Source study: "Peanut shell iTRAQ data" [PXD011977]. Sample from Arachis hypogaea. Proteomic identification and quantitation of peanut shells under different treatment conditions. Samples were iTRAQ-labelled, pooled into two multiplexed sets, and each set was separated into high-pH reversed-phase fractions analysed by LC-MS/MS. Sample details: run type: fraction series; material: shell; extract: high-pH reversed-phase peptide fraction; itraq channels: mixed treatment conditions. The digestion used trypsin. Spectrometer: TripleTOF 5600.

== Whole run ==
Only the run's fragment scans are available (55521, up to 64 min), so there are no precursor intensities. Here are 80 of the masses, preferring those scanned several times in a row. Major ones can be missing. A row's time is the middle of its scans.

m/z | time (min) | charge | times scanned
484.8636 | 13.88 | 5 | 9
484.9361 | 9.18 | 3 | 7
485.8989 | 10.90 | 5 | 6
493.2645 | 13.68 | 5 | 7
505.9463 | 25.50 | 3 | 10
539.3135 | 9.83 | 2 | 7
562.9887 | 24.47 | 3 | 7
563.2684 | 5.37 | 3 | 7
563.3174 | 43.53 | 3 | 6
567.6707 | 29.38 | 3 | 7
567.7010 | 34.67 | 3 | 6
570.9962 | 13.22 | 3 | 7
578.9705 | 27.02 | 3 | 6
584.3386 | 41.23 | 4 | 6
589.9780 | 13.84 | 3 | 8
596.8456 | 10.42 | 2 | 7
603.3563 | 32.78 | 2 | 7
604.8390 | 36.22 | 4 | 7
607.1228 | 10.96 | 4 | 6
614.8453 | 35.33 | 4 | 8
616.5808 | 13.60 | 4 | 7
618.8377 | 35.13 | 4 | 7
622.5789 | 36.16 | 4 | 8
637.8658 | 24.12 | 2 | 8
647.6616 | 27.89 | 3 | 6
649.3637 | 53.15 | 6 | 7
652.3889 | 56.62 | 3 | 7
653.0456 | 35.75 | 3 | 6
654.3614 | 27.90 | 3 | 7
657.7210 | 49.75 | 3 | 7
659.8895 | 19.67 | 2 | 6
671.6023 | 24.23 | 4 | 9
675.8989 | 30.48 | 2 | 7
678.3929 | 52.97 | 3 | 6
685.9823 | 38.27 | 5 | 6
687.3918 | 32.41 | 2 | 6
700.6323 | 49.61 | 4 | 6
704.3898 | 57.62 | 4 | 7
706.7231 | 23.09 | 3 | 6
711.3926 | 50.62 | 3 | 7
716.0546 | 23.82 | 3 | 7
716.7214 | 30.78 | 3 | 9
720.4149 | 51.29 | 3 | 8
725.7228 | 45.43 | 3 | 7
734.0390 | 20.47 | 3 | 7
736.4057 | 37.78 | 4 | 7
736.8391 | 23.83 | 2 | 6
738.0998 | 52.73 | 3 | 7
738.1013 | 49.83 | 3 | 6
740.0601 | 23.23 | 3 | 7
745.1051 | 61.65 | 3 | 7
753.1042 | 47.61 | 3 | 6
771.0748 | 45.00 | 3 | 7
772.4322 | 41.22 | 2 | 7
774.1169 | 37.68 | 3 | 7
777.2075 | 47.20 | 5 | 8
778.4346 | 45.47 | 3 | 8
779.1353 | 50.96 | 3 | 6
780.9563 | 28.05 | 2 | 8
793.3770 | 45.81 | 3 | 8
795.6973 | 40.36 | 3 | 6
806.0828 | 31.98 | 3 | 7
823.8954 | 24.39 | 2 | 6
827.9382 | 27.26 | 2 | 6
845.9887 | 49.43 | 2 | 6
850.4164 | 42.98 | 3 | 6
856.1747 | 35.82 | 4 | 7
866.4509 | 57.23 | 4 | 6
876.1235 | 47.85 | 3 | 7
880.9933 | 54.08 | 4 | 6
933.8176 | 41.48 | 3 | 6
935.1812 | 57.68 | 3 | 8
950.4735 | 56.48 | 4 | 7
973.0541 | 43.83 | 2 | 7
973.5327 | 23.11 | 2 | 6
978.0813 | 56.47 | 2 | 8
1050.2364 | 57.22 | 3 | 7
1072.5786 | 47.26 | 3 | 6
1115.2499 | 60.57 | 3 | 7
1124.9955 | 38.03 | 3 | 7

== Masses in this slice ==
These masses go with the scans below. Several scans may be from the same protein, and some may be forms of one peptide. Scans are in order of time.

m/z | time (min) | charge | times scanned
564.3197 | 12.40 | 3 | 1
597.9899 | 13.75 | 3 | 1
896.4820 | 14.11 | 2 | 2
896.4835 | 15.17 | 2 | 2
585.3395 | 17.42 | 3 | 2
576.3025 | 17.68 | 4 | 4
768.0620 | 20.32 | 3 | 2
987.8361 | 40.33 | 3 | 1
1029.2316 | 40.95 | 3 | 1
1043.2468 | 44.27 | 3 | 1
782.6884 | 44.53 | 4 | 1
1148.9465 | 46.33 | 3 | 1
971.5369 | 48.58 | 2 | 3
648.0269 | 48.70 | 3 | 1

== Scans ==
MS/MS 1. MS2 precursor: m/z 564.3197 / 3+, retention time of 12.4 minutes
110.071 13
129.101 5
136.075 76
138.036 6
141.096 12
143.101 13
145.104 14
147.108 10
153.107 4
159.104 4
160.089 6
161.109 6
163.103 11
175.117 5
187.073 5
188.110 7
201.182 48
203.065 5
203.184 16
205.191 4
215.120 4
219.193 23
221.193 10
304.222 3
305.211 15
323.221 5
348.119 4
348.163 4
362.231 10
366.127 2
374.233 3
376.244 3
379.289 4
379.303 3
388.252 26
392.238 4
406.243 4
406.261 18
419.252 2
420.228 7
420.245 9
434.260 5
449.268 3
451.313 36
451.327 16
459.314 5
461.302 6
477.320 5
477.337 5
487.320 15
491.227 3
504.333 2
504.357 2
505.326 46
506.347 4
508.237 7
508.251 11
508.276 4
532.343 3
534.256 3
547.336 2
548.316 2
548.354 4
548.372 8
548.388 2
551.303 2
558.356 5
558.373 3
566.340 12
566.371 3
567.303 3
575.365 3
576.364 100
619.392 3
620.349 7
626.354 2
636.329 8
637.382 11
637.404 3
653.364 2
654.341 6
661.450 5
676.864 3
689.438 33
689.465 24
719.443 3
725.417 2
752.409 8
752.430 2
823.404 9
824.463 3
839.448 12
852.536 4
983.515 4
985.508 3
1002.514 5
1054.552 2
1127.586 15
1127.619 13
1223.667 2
Shortlist:
#1 [iTRAQ8plex]-TVAIYSDADK[iTRAQ8plex] - almost certain
Source protein: Methylcrotonoyl-CoA carboxylase subunit alpha (Ahy_A02g008765, A0A445EFE9)
Peak identities: 136.08 Y immonium, 203.07 int. SD, 305.21 tag ion, 348.12 int. YSD-H2O, 366.13 int. YSD, 406.26 b1, 420.23 y5^2, 451.31 y1, 477.34 a2, 487.32 b2-H2O, 505.33 b2, 548.37 a3, 558.36 b3-H2O, 566.34 y2, 576.36 b3, 620.35 y3-NH3, 637.38 y3, 661.45 a4, 689.44 b4, 752.41 y4, 839.45 y5, 1002.51 y6, 1054.55 b7

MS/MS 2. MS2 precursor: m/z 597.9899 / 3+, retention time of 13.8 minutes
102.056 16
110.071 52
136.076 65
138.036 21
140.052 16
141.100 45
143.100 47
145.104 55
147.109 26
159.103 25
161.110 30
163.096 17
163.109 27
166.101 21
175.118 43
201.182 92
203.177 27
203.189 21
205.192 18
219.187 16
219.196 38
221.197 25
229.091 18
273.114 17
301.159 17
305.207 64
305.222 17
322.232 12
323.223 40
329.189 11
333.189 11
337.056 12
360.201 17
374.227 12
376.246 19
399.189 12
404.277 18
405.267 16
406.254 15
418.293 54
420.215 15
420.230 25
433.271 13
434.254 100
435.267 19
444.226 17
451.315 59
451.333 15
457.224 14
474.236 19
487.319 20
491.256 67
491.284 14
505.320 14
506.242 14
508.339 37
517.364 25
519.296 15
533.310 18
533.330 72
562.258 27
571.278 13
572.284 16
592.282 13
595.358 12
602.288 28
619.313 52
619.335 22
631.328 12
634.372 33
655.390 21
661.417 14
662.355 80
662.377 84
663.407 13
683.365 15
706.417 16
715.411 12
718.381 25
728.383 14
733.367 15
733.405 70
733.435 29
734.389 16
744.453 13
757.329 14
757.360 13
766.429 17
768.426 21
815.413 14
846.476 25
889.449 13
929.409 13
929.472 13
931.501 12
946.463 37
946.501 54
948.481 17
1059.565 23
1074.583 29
Shortlist:
#1 [iTRAQ8plex]-EVEAIGGNVQASASR - almost certain
Source protein: Complex III subunit II (Ahy_A03g014535, A0A445DY18)
Peak identities: 102.06 E immonium, 175.12 y1, 229.09 int. GGN, 301.16 y6-H2O^2, 333.19 y3, 406.25 a1, 420.22 y4, 434.25 b1, 474.24 y5-NH3, 491.26 y5, 505.32 a2, 533.33 b2, 602.29 y6-NH3, 619.31 y6, 634.37 a3, 662.38 b3, 718.38 y7, 733.41 b4, 815.41 y8-NH3, 846.48 b5, 889.45 y9, 946.46 y10, 1059.57 y11, 1074.58 b8

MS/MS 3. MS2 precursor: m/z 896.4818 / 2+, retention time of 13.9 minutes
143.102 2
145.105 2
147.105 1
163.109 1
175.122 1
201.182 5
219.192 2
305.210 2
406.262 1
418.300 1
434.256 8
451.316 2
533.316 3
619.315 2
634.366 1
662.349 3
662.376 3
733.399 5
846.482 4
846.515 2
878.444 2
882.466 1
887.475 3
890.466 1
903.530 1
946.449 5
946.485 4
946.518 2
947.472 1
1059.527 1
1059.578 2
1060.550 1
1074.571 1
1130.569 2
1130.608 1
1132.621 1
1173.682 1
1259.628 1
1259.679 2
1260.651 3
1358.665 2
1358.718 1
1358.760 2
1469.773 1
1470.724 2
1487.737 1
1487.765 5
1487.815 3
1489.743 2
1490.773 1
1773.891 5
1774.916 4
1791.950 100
Same neutral mass as scan 2, at another charge and at about the same time. Shared peaks include that scan's b2, b3, b4, b5, b8, y1, y6 and y10.
Shortlist:
#1 [iTRAQ8plex]-EVEAIGGNVQASASR - almost certain
Source protein: Complex III subunit II (Ahy_A03g014535, A0A445DY18)
Peak identities: 175.12 y1, 305.21 tag ion, 406.26 a1, 434.26 b1, 533.32 b2, 619.32 y6, 634.37 a3, 662.38 b3, 733.40 b4, 846.48 b5, 887.48 p-H2O^2, 946.49 y10, 1074.57 b8, 1130.61 y12, 1259.63 y13, 1358.72 y14, 1791.95 p

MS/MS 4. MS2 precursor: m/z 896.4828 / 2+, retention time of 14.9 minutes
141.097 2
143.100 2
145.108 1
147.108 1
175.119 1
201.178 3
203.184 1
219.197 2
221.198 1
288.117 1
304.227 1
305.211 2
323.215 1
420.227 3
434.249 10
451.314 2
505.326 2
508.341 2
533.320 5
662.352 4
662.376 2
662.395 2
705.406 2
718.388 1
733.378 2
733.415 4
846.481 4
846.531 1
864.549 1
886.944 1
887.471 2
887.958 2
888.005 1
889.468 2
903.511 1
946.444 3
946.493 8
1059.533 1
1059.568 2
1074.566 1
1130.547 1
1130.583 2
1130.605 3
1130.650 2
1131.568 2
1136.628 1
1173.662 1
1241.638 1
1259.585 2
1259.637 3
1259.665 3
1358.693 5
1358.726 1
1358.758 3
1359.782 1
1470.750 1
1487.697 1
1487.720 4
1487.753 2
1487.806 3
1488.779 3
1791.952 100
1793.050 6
The same precursor as scan 3. Shared peaks include that scan's b2, b3, b4, b5, b8, y1, y13 and y14.
Shortlist:
#1 [iTRAQ8plex]-EVEAIGGNVQASASR - almost certain
Source protein: Complex III subunit II (Ahy_A03g014535, A0A445DY18)
Peak identities: 175.12 y1, 305.21 tag ion, 420.23 y4, 434.25 b1, 505.33 a2, 533.32 b2, 662.38 b3, 705.41 a4, 718.39 y7, 733.42 b4, 846.48 b5, 887.47 p-H2O^2, 887.96 p-NH3^2, 903.51 b6, 1059.57 y11, 1074.57 b8, 1130.58 y12, 1173.66 b9, 1241.64 y13-H2O, 1259.64 y13, 1358.69 y14, 1791.95 p

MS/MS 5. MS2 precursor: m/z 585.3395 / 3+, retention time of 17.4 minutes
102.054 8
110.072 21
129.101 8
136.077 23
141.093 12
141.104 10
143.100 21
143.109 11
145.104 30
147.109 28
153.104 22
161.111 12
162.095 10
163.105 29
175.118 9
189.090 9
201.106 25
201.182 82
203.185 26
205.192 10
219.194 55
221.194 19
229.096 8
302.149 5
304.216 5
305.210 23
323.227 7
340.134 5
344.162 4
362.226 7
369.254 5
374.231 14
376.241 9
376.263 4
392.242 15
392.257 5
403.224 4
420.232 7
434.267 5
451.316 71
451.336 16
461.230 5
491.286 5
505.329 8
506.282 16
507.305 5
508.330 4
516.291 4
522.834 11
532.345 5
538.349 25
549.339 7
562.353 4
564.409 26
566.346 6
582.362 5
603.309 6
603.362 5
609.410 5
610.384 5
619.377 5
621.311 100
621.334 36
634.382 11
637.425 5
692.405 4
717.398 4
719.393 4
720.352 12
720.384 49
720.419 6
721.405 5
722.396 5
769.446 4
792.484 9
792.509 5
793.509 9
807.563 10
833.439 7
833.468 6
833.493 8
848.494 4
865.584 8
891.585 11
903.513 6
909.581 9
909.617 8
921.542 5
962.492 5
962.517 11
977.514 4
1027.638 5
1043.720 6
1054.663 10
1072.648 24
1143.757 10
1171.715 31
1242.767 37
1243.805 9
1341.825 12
Shortlist:
#1 [iTRAQ8plex]-SNDVIEPMIK[iTRAQ8plex] - almost certain
Source protein: Valine--tRNA ligase, mitochondrial (Ahy_A10g047195, A0A445B1V1)
Peak identities: 102.05 E immonium, 305.21 tag ion, 392.24 b1, 451.32 y1, 506.28 b2, 564.41 y2, 603.31 b3-H2O, 621.31 b3, 720.38 b4, 792.48 y4, 833.47 b5, 903.51 y5-H2O, 921.54 y5, 962.52 b6

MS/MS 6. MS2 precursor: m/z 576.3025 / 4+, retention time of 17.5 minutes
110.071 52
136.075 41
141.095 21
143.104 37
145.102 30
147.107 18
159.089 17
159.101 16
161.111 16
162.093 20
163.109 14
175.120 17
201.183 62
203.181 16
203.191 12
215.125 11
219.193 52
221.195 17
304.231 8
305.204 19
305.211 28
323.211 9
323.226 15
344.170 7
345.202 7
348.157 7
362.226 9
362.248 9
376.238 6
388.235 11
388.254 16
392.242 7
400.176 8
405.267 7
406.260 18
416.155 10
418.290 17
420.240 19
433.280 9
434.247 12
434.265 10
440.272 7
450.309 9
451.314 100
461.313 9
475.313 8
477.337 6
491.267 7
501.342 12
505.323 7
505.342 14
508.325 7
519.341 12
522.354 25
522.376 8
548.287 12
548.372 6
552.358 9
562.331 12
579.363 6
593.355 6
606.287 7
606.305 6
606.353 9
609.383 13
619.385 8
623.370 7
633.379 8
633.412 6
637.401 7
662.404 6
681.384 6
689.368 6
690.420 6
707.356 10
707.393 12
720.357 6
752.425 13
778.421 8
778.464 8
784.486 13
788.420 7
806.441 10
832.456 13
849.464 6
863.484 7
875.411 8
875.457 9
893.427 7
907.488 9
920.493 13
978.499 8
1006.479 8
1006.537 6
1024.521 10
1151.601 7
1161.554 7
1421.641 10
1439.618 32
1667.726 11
Shortlist:
#1 [iTRAQ8plex]-EGDTVSMHYDPMIAK[iTRAQ8plex] - almost certain
Source protein: Methylcrotonoyl-CoA carboxylase subunit alpha (Ahy_A02g008765, A0A445EFE9)
Peak identities: 110.07 H immonium, 136.08 Y immonium, 305.21 tag ion, 406.26 a1, 416.16 int. HYD, 434.25 b1, 451.31 y1, 491.27 b2, 505.32 y2-NH3, 522.35 y2, 606.31 b3, 707.36 b4, 788.42 b5-H2O, 875.46 b6-H2O, 1006.48 b7-H2O, 1161.55 b8, 1421.64 b10-H2O, 1439.62 b10, 1667.73 b12

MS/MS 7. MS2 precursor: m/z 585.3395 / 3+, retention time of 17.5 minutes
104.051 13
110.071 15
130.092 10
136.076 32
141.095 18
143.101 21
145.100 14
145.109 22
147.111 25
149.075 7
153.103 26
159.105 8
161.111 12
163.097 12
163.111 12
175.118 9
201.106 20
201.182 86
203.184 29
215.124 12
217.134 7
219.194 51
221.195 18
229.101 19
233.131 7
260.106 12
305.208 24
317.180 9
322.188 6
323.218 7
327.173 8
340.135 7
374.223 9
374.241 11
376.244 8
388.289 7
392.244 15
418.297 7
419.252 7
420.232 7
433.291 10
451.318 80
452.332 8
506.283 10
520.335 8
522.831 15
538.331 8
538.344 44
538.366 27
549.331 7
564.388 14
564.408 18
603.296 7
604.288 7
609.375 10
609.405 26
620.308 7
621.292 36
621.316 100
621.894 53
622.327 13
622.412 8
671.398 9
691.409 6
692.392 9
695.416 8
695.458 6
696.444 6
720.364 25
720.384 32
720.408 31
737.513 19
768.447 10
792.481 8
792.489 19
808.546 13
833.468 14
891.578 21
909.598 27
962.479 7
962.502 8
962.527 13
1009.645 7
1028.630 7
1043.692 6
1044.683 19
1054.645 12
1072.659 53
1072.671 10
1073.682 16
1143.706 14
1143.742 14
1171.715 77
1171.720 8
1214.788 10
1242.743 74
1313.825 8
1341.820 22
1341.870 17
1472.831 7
The same precursor as scan 5 and at about the same time. Recurring here: scan 5's b2, b3, b4, b5, b6, y1, y2 and y4.
Shortlist:
#1 [iTRAQ8plex]-SNDVIEPMIK[iTRAQ8plex] - almost certain
Source protein: Valine--tRNA ligase, mitochondrial (Ahy_A10g047195, A0A445B1V1)
Peak identities: 104.05 M immonium, 392.24 b1, 451.32 y1, 506.28 b2, 564.41 y2, 603.30 b3-H2O, 604.29 b3-NH3, 621.32 b3, 692.39 a4, 720.38 b4, 792.49 y4, 833.47 b5, 962.50 b6

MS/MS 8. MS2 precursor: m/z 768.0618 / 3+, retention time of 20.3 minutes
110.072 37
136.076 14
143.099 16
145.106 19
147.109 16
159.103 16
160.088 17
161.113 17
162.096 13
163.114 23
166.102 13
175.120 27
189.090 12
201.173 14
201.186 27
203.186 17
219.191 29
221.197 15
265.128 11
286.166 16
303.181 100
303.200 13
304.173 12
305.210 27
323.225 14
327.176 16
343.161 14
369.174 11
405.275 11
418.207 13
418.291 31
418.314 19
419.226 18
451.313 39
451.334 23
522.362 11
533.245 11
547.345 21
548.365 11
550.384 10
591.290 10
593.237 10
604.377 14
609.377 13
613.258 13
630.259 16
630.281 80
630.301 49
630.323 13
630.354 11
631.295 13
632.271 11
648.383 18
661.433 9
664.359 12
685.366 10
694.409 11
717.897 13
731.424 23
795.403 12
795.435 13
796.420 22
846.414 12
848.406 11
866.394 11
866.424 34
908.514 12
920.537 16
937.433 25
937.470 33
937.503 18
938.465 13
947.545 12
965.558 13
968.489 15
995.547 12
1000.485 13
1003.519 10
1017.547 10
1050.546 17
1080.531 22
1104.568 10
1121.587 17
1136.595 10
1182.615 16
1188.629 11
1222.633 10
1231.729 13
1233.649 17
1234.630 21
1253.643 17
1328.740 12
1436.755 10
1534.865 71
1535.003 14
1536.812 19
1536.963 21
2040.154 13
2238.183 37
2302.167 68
Shortlist:
#1 [iTRAQ8plex]-IETM[Oxidation]LGDTAIAVHPDDQR - almost certain
Source protein: Valine--tRNA ligase, mitochondrial (Ahy_A10g047195, A0A445B1V1)
Peak identities: 110.07 H immonium, 175.12 y1, 303.18 y2, 418.21 y3, 418.29 b1, 533.25 y4, 547.35 b2, 613.26 y5-NH3, 630.28 y5, 648.38 b3, 795.44 b4, 848.41 y7-H2O, 866.42 y7, 908.51 b5, 937.43 y8, 1000.49 b16^2, 1050.55 y9, 1104.57 y10-NH3, 1121.59 y10, 1222.63 y11, 1234.63 b9-H2O, 1436.76 b11, 2302.17 p

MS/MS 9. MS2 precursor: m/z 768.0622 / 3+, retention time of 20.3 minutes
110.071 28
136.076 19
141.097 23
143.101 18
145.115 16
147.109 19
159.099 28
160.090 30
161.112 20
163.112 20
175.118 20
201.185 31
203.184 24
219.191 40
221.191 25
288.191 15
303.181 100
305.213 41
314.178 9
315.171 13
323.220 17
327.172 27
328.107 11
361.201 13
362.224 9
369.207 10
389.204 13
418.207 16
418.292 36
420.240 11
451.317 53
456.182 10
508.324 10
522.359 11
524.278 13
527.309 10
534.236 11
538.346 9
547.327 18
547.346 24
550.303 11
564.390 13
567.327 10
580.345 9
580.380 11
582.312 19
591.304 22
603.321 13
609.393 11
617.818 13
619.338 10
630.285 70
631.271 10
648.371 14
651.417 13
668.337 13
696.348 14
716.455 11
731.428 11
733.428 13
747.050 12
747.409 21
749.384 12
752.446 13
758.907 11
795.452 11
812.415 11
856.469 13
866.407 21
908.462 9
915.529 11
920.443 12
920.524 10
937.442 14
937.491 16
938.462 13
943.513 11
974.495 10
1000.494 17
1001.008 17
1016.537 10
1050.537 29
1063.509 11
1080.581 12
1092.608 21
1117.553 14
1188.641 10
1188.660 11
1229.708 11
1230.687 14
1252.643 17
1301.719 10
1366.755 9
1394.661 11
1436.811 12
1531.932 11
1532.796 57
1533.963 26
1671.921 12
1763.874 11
Same precursor as scan 8 and at about the same time. Shared peaks include scan 8's b16^2, y1, y2, y3, y5, y7, y8 and y9.
Shortlist:
#1 [iTRAQ8plex]-IETM[Oxidation]LGDTAIAVHPDDQR - almost certain
Source protein: Valine--tRNA ligase, mitochondrial (Ahy_A10g047195, A0A445B1V1)
Peak identities: 110.07 H immonium, 175.12 y1, 303.18 y2, 305.21 tag ion, 418.21 y3, 418.29 b1, 547.35 b2, 630.29 y5, 731.43 b4-CH4SO, 866.41 y7, 937.44 y8, 1000.49 b16^2, 1050.54 y9, 1188.64 b9-CH4SO, 1252.64 b9, 1301.72 b10-CH4SO, 1394.66 y13

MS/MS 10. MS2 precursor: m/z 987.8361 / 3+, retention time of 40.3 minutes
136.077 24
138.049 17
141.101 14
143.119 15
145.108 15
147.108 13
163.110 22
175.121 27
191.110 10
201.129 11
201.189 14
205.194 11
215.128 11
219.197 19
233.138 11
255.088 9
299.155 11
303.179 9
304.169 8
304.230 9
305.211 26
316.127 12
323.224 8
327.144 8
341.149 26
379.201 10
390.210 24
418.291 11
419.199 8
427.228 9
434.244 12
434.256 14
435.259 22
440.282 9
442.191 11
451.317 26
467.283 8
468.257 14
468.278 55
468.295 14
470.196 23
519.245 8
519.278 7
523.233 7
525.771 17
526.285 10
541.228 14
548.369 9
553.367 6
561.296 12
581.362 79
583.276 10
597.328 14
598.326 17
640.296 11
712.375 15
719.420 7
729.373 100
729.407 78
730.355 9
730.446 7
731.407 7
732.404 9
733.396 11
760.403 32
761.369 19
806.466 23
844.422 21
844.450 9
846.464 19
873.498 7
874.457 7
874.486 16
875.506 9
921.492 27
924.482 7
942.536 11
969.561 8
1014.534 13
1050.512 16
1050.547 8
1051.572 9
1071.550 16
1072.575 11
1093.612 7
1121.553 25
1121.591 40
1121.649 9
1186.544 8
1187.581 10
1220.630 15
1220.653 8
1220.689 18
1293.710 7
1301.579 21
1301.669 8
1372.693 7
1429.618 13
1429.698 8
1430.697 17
Shortlist:
#1 [iTRAQ8plex]-YLPQDEAVAAGLGADDGGLDPLESQR - almost certain
Source protein: CUE domain-containing protein (Ahy_A08g038911, A0A445BV20)
Peak identities: 136.08 Y immonium, 175.12 y1, 303.18 y2, 341.15 int. PQD, 390.21 y3, 440.28 a1, 468.28 b1, 519.25 y4, 541.23 int. PQDEA, 553.37 a2, 581.36 b2, 640.30 int. PQDEAV, 712.38 y6-NH3, 806.47 b4, 844.42 y7, 921.49 b5, 1014.53 y9, 1050.55 b6, 1071.55 y10, 1121.59 b7, 1220.65 b8, 1301.58 y12

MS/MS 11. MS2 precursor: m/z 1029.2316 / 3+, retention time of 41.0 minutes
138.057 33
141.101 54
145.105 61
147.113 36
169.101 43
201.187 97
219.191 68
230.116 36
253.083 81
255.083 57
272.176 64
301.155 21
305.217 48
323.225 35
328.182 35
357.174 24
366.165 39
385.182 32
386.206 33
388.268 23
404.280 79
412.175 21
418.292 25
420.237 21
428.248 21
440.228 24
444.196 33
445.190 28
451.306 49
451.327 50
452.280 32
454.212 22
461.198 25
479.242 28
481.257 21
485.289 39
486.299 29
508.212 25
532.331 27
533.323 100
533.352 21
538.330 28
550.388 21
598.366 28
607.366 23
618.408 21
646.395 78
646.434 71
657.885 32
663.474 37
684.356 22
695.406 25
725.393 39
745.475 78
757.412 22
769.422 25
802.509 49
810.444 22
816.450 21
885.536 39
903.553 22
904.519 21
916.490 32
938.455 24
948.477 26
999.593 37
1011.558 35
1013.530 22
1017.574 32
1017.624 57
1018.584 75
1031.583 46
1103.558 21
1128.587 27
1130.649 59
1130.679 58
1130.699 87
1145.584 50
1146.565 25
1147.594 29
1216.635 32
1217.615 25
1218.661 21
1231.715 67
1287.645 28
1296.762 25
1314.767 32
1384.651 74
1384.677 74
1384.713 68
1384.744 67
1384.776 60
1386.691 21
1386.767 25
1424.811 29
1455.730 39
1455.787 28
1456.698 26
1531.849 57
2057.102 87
Shortlist:
#1 [iTRAQ8plex]-VEIVGTNITTQAVAPAAN[Deamidated]GGFGNLGGVPR - highly likely
Source protein: RRM domain-containing protein (Ahy_A08g039194, A0A445BVK4)
Peak identities: 272.18 y2, 386.21 int. GTNI, 404.28 b1, 485.29 y5, 533.32 b2, 598.37 y6, 618.41 a3, 646.40 b3, 745.48 b4, 769.42 y8, 802.51 b5, 885.54 b6-H2O, 903.55 b6, 916.49 y9, 999.59 b7-H2O, 1013.53 y11-NH3, 1017.57 b7, 1130.68 b8, 1145.58 y12, 1231.72 b9, 1287.65 y14, 1314.77 b10-H2O, 1384.71 y15, 1455.73 y16, 1531.85 b12

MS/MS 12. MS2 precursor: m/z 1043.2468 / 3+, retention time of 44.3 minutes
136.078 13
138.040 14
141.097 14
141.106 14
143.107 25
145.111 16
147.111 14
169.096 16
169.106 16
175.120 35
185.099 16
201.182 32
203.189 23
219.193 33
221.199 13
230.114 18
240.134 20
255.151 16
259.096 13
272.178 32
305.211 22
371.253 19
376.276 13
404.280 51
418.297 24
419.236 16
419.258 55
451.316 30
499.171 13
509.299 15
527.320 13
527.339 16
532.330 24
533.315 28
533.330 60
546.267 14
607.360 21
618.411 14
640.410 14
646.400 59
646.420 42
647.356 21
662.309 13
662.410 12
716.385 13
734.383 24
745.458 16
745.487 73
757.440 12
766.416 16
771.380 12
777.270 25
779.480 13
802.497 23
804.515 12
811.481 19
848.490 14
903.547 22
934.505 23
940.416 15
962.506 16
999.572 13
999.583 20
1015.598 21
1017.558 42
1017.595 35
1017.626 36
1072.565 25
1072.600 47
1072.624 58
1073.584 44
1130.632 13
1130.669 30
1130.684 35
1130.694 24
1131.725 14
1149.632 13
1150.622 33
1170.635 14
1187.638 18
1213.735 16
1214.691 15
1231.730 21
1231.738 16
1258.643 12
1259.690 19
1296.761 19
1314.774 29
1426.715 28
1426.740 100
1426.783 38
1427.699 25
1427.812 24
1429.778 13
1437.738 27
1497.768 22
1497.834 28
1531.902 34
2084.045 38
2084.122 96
Shortlist:
#1 [iTRAQ8plex]-VEIVGTNITTQAVAPAAN[Deamidated]GGFGNLGVVPR - highly likely
Source protein: a variant or close relative of RRM domain-containing protein (Ahy_A08g039194, A0A445BVK4)
Peak identities: 175.12 y1, 240.13 int. APA, 305.21 tag ion, 404.28 b1, 527.34 y5, 533.33 b2, 618.41 a3, 640.41 y6, 646.40 b3, 745.49 b4, 802.50 b5, 811.48 y8, 903.55 b6, 999.57 b7-H2O, 1017.60 b7, 1072.60 y11, 1130.67 b8, 1187.64 y12, 1214.69 b9-NH3, 1231.73 b9, 1258.64 y13, 1314.77 b10-H2O, 1426.74 y15, 1497.77 y16

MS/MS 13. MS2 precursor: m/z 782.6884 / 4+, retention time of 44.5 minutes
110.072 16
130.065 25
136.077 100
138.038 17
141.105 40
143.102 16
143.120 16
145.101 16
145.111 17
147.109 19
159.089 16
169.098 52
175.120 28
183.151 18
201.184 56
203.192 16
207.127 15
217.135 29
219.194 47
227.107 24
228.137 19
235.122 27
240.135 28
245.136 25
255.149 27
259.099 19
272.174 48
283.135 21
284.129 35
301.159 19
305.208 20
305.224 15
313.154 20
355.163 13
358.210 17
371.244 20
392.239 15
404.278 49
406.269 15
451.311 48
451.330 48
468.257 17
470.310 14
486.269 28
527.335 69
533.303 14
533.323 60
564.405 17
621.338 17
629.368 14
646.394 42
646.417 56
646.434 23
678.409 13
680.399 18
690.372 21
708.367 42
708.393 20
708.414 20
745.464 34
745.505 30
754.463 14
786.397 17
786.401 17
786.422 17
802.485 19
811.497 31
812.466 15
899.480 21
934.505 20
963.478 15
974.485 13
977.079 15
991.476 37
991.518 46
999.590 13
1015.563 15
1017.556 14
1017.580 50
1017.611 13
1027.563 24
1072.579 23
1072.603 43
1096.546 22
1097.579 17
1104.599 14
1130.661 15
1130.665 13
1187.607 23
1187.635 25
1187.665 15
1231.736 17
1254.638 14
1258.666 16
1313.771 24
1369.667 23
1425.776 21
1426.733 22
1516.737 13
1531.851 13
Same neutral mass as scan 12, at another charge and at about the same time. Recurring here: that scan's b7, b8, b9, y1, y5, y11, y13 and y15.
Shortlist:
#1 [iTRAQ8plex]-VEIVGTNITTQAVAPAAN[Deamidated]GGFGNLGVVPR - highly likely
Source protein: a variant or close relative of RRM domain-containing protein (Ahy_A08g039194, A0A445BVK4)
Peak identities: 175.12 y1, 240.14 int. APA, 255.15 y2-NH3, 272.17 y2, 355.16 int. PAAN[Deamidated], 371.24 y3, 404.28 b1, 470.31 y4, 527.34 y5, 533.32 b2, 646.42 b3, 745.46 b4, 754.46 y7, 802.49 b5, 999.59 b7-H2O, 1015.56 y10, 1017.58 b7, 1072.58 y11, 1130.67 b8, 1187.61 y12, 1231.74 b9, 1258.67 y13, 1426.73 y15, 1531.85 b12

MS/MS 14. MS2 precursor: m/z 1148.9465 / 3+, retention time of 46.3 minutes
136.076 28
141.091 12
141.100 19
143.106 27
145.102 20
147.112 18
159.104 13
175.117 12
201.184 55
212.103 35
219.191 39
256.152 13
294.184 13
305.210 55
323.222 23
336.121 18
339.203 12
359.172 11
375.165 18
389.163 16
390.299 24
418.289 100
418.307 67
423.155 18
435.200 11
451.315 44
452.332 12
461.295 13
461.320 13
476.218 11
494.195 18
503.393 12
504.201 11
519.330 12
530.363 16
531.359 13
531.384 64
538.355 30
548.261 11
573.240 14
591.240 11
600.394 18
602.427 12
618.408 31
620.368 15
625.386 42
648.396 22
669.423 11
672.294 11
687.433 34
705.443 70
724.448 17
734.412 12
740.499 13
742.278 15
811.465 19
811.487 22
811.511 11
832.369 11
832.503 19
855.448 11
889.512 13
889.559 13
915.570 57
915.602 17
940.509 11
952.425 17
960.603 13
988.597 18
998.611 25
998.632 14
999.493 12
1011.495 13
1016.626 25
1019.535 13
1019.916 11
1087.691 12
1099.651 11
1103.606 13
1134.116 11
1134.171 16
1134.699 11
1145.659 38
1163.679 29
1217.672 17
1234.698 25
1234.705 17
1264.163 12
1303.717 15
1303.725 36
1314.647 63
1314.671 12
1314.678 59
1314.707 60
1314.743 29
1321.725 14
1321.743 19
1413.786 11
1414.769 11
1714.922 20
Shortlist:
#1 [iTRAQ8plex]-LISSPLTM[Oxidation]ASYGDVIYVPNYESVSSK[iTRAQ8plex] - almost certain
Source protein: Complex III subunit II (Ahy_A03g014535, A0A445DY18)
Peak identities: 136.08 Y immonium, 305.21 tag ion, 336.12 int. YGD, 375.17 int. PNY, 390.30 a1, 418.29 b1, 451.32 y1, 503.39 a2, 531.38 b2, 538.36 y2, 591.24 int. PNYES, 600.39 b3-H2O, 618.41 b3, 625.39 y3, 687.43 b4-H2O, 705.44 b4, 724.45 y4, 811.49 y5, 915.57 b6, 940.51 y6, 998.61 b7-H2O, 1016.63 b7, 1103.61 y7, 1145.66 b8-H2O, 1163.68 b8, 1234.71 b9, 1303.73 b10-H2O, 1314.68 y9, 1321.73 b10

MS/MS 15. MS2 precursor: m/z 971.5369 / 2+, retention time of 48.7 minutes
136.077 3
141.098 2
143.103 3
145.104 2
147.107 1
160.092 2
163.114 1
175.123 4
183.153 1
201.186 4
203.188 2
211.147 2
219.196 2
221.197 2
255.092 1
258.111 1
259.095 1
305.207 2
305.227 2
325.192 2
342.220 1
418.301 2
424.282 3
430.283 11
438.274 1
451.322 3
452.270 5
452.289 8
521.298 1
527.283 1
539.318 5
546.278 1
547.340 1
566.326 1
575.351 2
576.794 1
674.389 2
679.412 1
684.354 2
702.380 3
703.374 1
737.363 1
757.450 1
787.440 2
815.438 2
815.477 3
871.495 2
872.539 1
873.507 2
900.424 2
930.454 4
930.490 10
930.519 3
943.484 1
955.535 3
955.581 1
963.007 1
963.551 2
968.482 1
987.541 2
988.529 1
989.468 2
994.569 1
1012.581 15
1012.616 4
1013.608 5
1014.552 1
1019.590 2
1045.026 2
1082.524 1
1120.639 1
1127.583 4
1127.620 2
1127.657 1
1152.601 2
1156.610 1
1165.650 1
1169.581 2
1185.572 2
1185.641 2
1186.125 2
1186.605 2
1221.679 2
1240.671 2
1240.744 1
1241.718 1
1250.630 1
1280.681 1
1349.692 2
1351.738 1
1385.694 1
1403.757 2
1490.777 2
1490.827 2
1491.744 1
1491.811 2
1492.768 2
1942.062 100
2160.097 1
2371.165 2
Shortlist:
#1 [iTRAQ8plex]-FSYLN[Deamidated]GPTIVDAALR - almost certain
Source protein: Methylcrotonoyl-CoA carboxylase subunit alpha (Ahy_A02g008765, A0A445EFE9)
Peak identities: 136.08 Y immonium, 258.11 int. DAA, 342.22 y3-NH3, 424.28 a1, 430.28 y4, 452.29 b1, 521.30 b2-H2O, 539.32 b2, 674.39 a3, 684.35 b3-H2O, 702.38 b3, 757.45 y7, 815.48 b4, 930.49 b5, 963.01 p-NH3^2, 994.57 y10-H2O, 1012.58 y10, 1127.62 y11, 1240.67 y12, 1280.68 b9-H2O, 1403.76 y13, 1490.78 y14, 1942.06 p

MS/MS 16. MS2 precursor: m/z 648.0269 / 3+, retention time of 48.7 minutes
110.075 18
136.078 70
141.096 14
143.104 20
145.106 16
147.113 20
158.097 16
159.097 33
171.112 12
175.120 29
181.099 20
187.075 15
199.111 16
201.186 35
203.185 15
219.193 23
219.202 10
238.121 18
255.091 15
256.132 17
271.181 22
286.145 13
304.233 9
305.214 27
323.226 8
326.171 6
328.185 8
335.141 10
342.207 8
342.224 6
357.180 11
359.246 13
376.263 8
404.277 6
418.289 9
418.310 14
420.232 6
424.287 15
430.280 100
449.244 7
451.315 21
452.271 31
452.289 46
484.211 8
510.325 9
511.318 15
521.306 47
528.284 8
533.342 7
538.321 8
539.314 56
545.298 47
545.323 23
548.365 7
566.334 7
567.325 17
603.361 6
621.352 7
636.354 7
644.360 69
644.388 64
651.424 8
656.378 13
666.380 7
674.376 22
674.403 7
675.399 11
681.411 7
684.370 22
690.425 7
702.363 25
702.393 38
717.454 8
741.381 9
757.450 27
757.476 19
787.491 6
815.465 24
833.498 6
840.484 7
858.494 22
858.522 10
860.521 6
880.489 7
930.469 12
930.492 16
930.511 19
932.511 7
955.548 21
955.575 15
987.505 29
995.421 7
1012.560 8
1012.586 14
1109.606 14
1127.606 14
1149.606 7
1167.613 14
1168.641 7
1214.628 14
Same neutral mass as scan 15, at another charge and at about the same time. The peaks in common include scan 15's b1, b2, b4, b5, y4, y7, y10 and y11.
Shortlist:
#1 [iTRAQ8plex]-FSYLN[Deamidated]GPTIVDAALR - almost certain
Source protein: Methylcrotonoyl-CoA carboxylase subunit alpha (Ahy_A02g008765, A0A445EFE9)
Peak identities: 136.08 Y immonium, 175.12 y1, 238.12 int. GPT-H2O, 256.13 int. GPT, 271.18 y2-NH3, 305.21 tag ion, 328.19 int. IVD, 342.21 y3-NH3, 357.18 int. VDAA, 359.25 y3, 424.29 a1, 430.28 y4, 452.29 b1, 511.32 a2, 521.31 b2-H2O, 528.28 y5-NH3, 539.31 b2, 545.30 y5, 644.36 y6, 674.38 a3, 684.37 b3-H2O, 702.36 b3, 702.39 y13^2, 757.45 y7, 815.47 b4, 840.48 y8-H2O, 858.49 y8, 930.49 b5, 955.55 y9, 987.51 b6, 1012.59 y10, 1109.61 y11-H2O, 1127.61 y11, 1167.61 b8-H2O

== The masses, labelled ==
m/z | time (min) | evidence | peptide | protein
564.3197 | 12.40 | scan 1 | [iTRAQ8plex]-TVAIYSDADK[iTRAQ8plex] | Methylcrotonoyl-CoA carboxylase subunit alpha (A0A445EFE9)
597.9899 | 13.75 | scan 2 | [iTRAQ8plex]-EVEAIGGNVQASASR | Complex III subunit II (A0A445DY18)
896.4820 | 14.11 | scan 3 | [iTRAQ8plex]-EVEAIGGNVQASASR | Complex III subunit II (A0A445DY18)
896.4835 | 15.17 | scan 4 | [iTRAQ8plex]-EVEAIGGNVQASASR | Complex III subunit II (A0A445DY18)
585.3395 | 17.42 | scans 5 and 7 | [iTRAQ8plex]-SNDVIEPMIK[iTRAQ8plex] | Valine--tRNA ligase, mitochondrial (A0A445B1V1)
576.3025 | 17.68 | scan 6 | [iTRAQ8plex]-EGDTVSMHYDPMIAK[iTRAQ8plex] | Methylcrotonoyl-CoA carboxylase subunit alpha (A0A445EFE9)
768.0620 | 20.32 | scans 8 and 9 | [iTRAQ8plex]-IETM[Oxidation]LGDTAIAVHPDDQR | Valine--tRNA ligase, mitochondrial (A0A445B1V1)
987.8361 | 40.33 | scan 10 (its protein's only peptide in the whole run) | [iTRAQ8plex]-YLPQDEAVAAGLGADDGGLDPLESQR | CUE domain-containing protein (A0A445BV20) (rests on one peptide)
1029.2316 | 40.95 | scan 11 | [iTRAQ8plex]-VEIVGTNITTQAVAPAAN[Deamidated]GGFGNLGGVPR | RRM domain-containing protein (A0A445BVK4)
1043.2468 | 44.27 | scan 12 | [iTRAQ8plex]-VEIVGTNITTQAVAPAAN[Deamidated]GGFGNLGVVPR | a variant or close relative of RRM domain-containing protein (A0A445BVK4)
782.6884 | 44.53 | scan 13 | [iTRAQ8plex]-VEIVGTNITTQAVAPAAN[Deamidated]GGFGNLGVVPR | a variant or close relative of RRM domain-containing protein (A0A445BVK4)
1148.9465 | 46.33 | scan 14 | [iTRAQ8plex]-LISSPLTM[Oxidation]ASYGDVIYVPNYESVSSK[iTRAQ8plex] | Complex III subunit II (A0A445DY18)
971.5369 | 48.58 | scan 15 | [iTRAQ8plex]-FSYLN[Deamidated]GPTIVDAALR | Methylcrotonoyl-CoA carboxylase subunit alpha (A0A445EFE9)
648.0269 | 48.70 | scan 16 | [iTRAQ8plex]-FSYLN[Deamidated]GPTIVDAALR | Methylcrotonoyl-CoA carboxylase subunit alpha (A0A445EFE9)

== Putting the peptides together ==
- Scans 1, 6, 15 and 16: 3 peptides of Methylcrotonoyl-CoA carboxylase subunit alpha (Ahy_A02g008765, A0A445EFE9). These scans cover residues 78-87, 108-122 and 425-439 of its 746 residues.
- Scans 2, 3, 4 and 14: 2 peptides of Complex III subunit II (Ahy_A03g014535, A0A445DY18). These scans cover residues 144-158 and 486-511 of its 515 residues.
- Scans 5, 7, 8 and 9: 2 peptides of Valine--tRNA ligase, mitochondrial (Ahy_A10g047195, A0A445B1V1). These scans cover residues 322-339 and 452-461 of its 1047 residues.
- Scans 11, 12 and 13: 2 peptides of RRM domain-containing protein (Ahy_A08g039194, A0A445BVK4) or of its close relatives.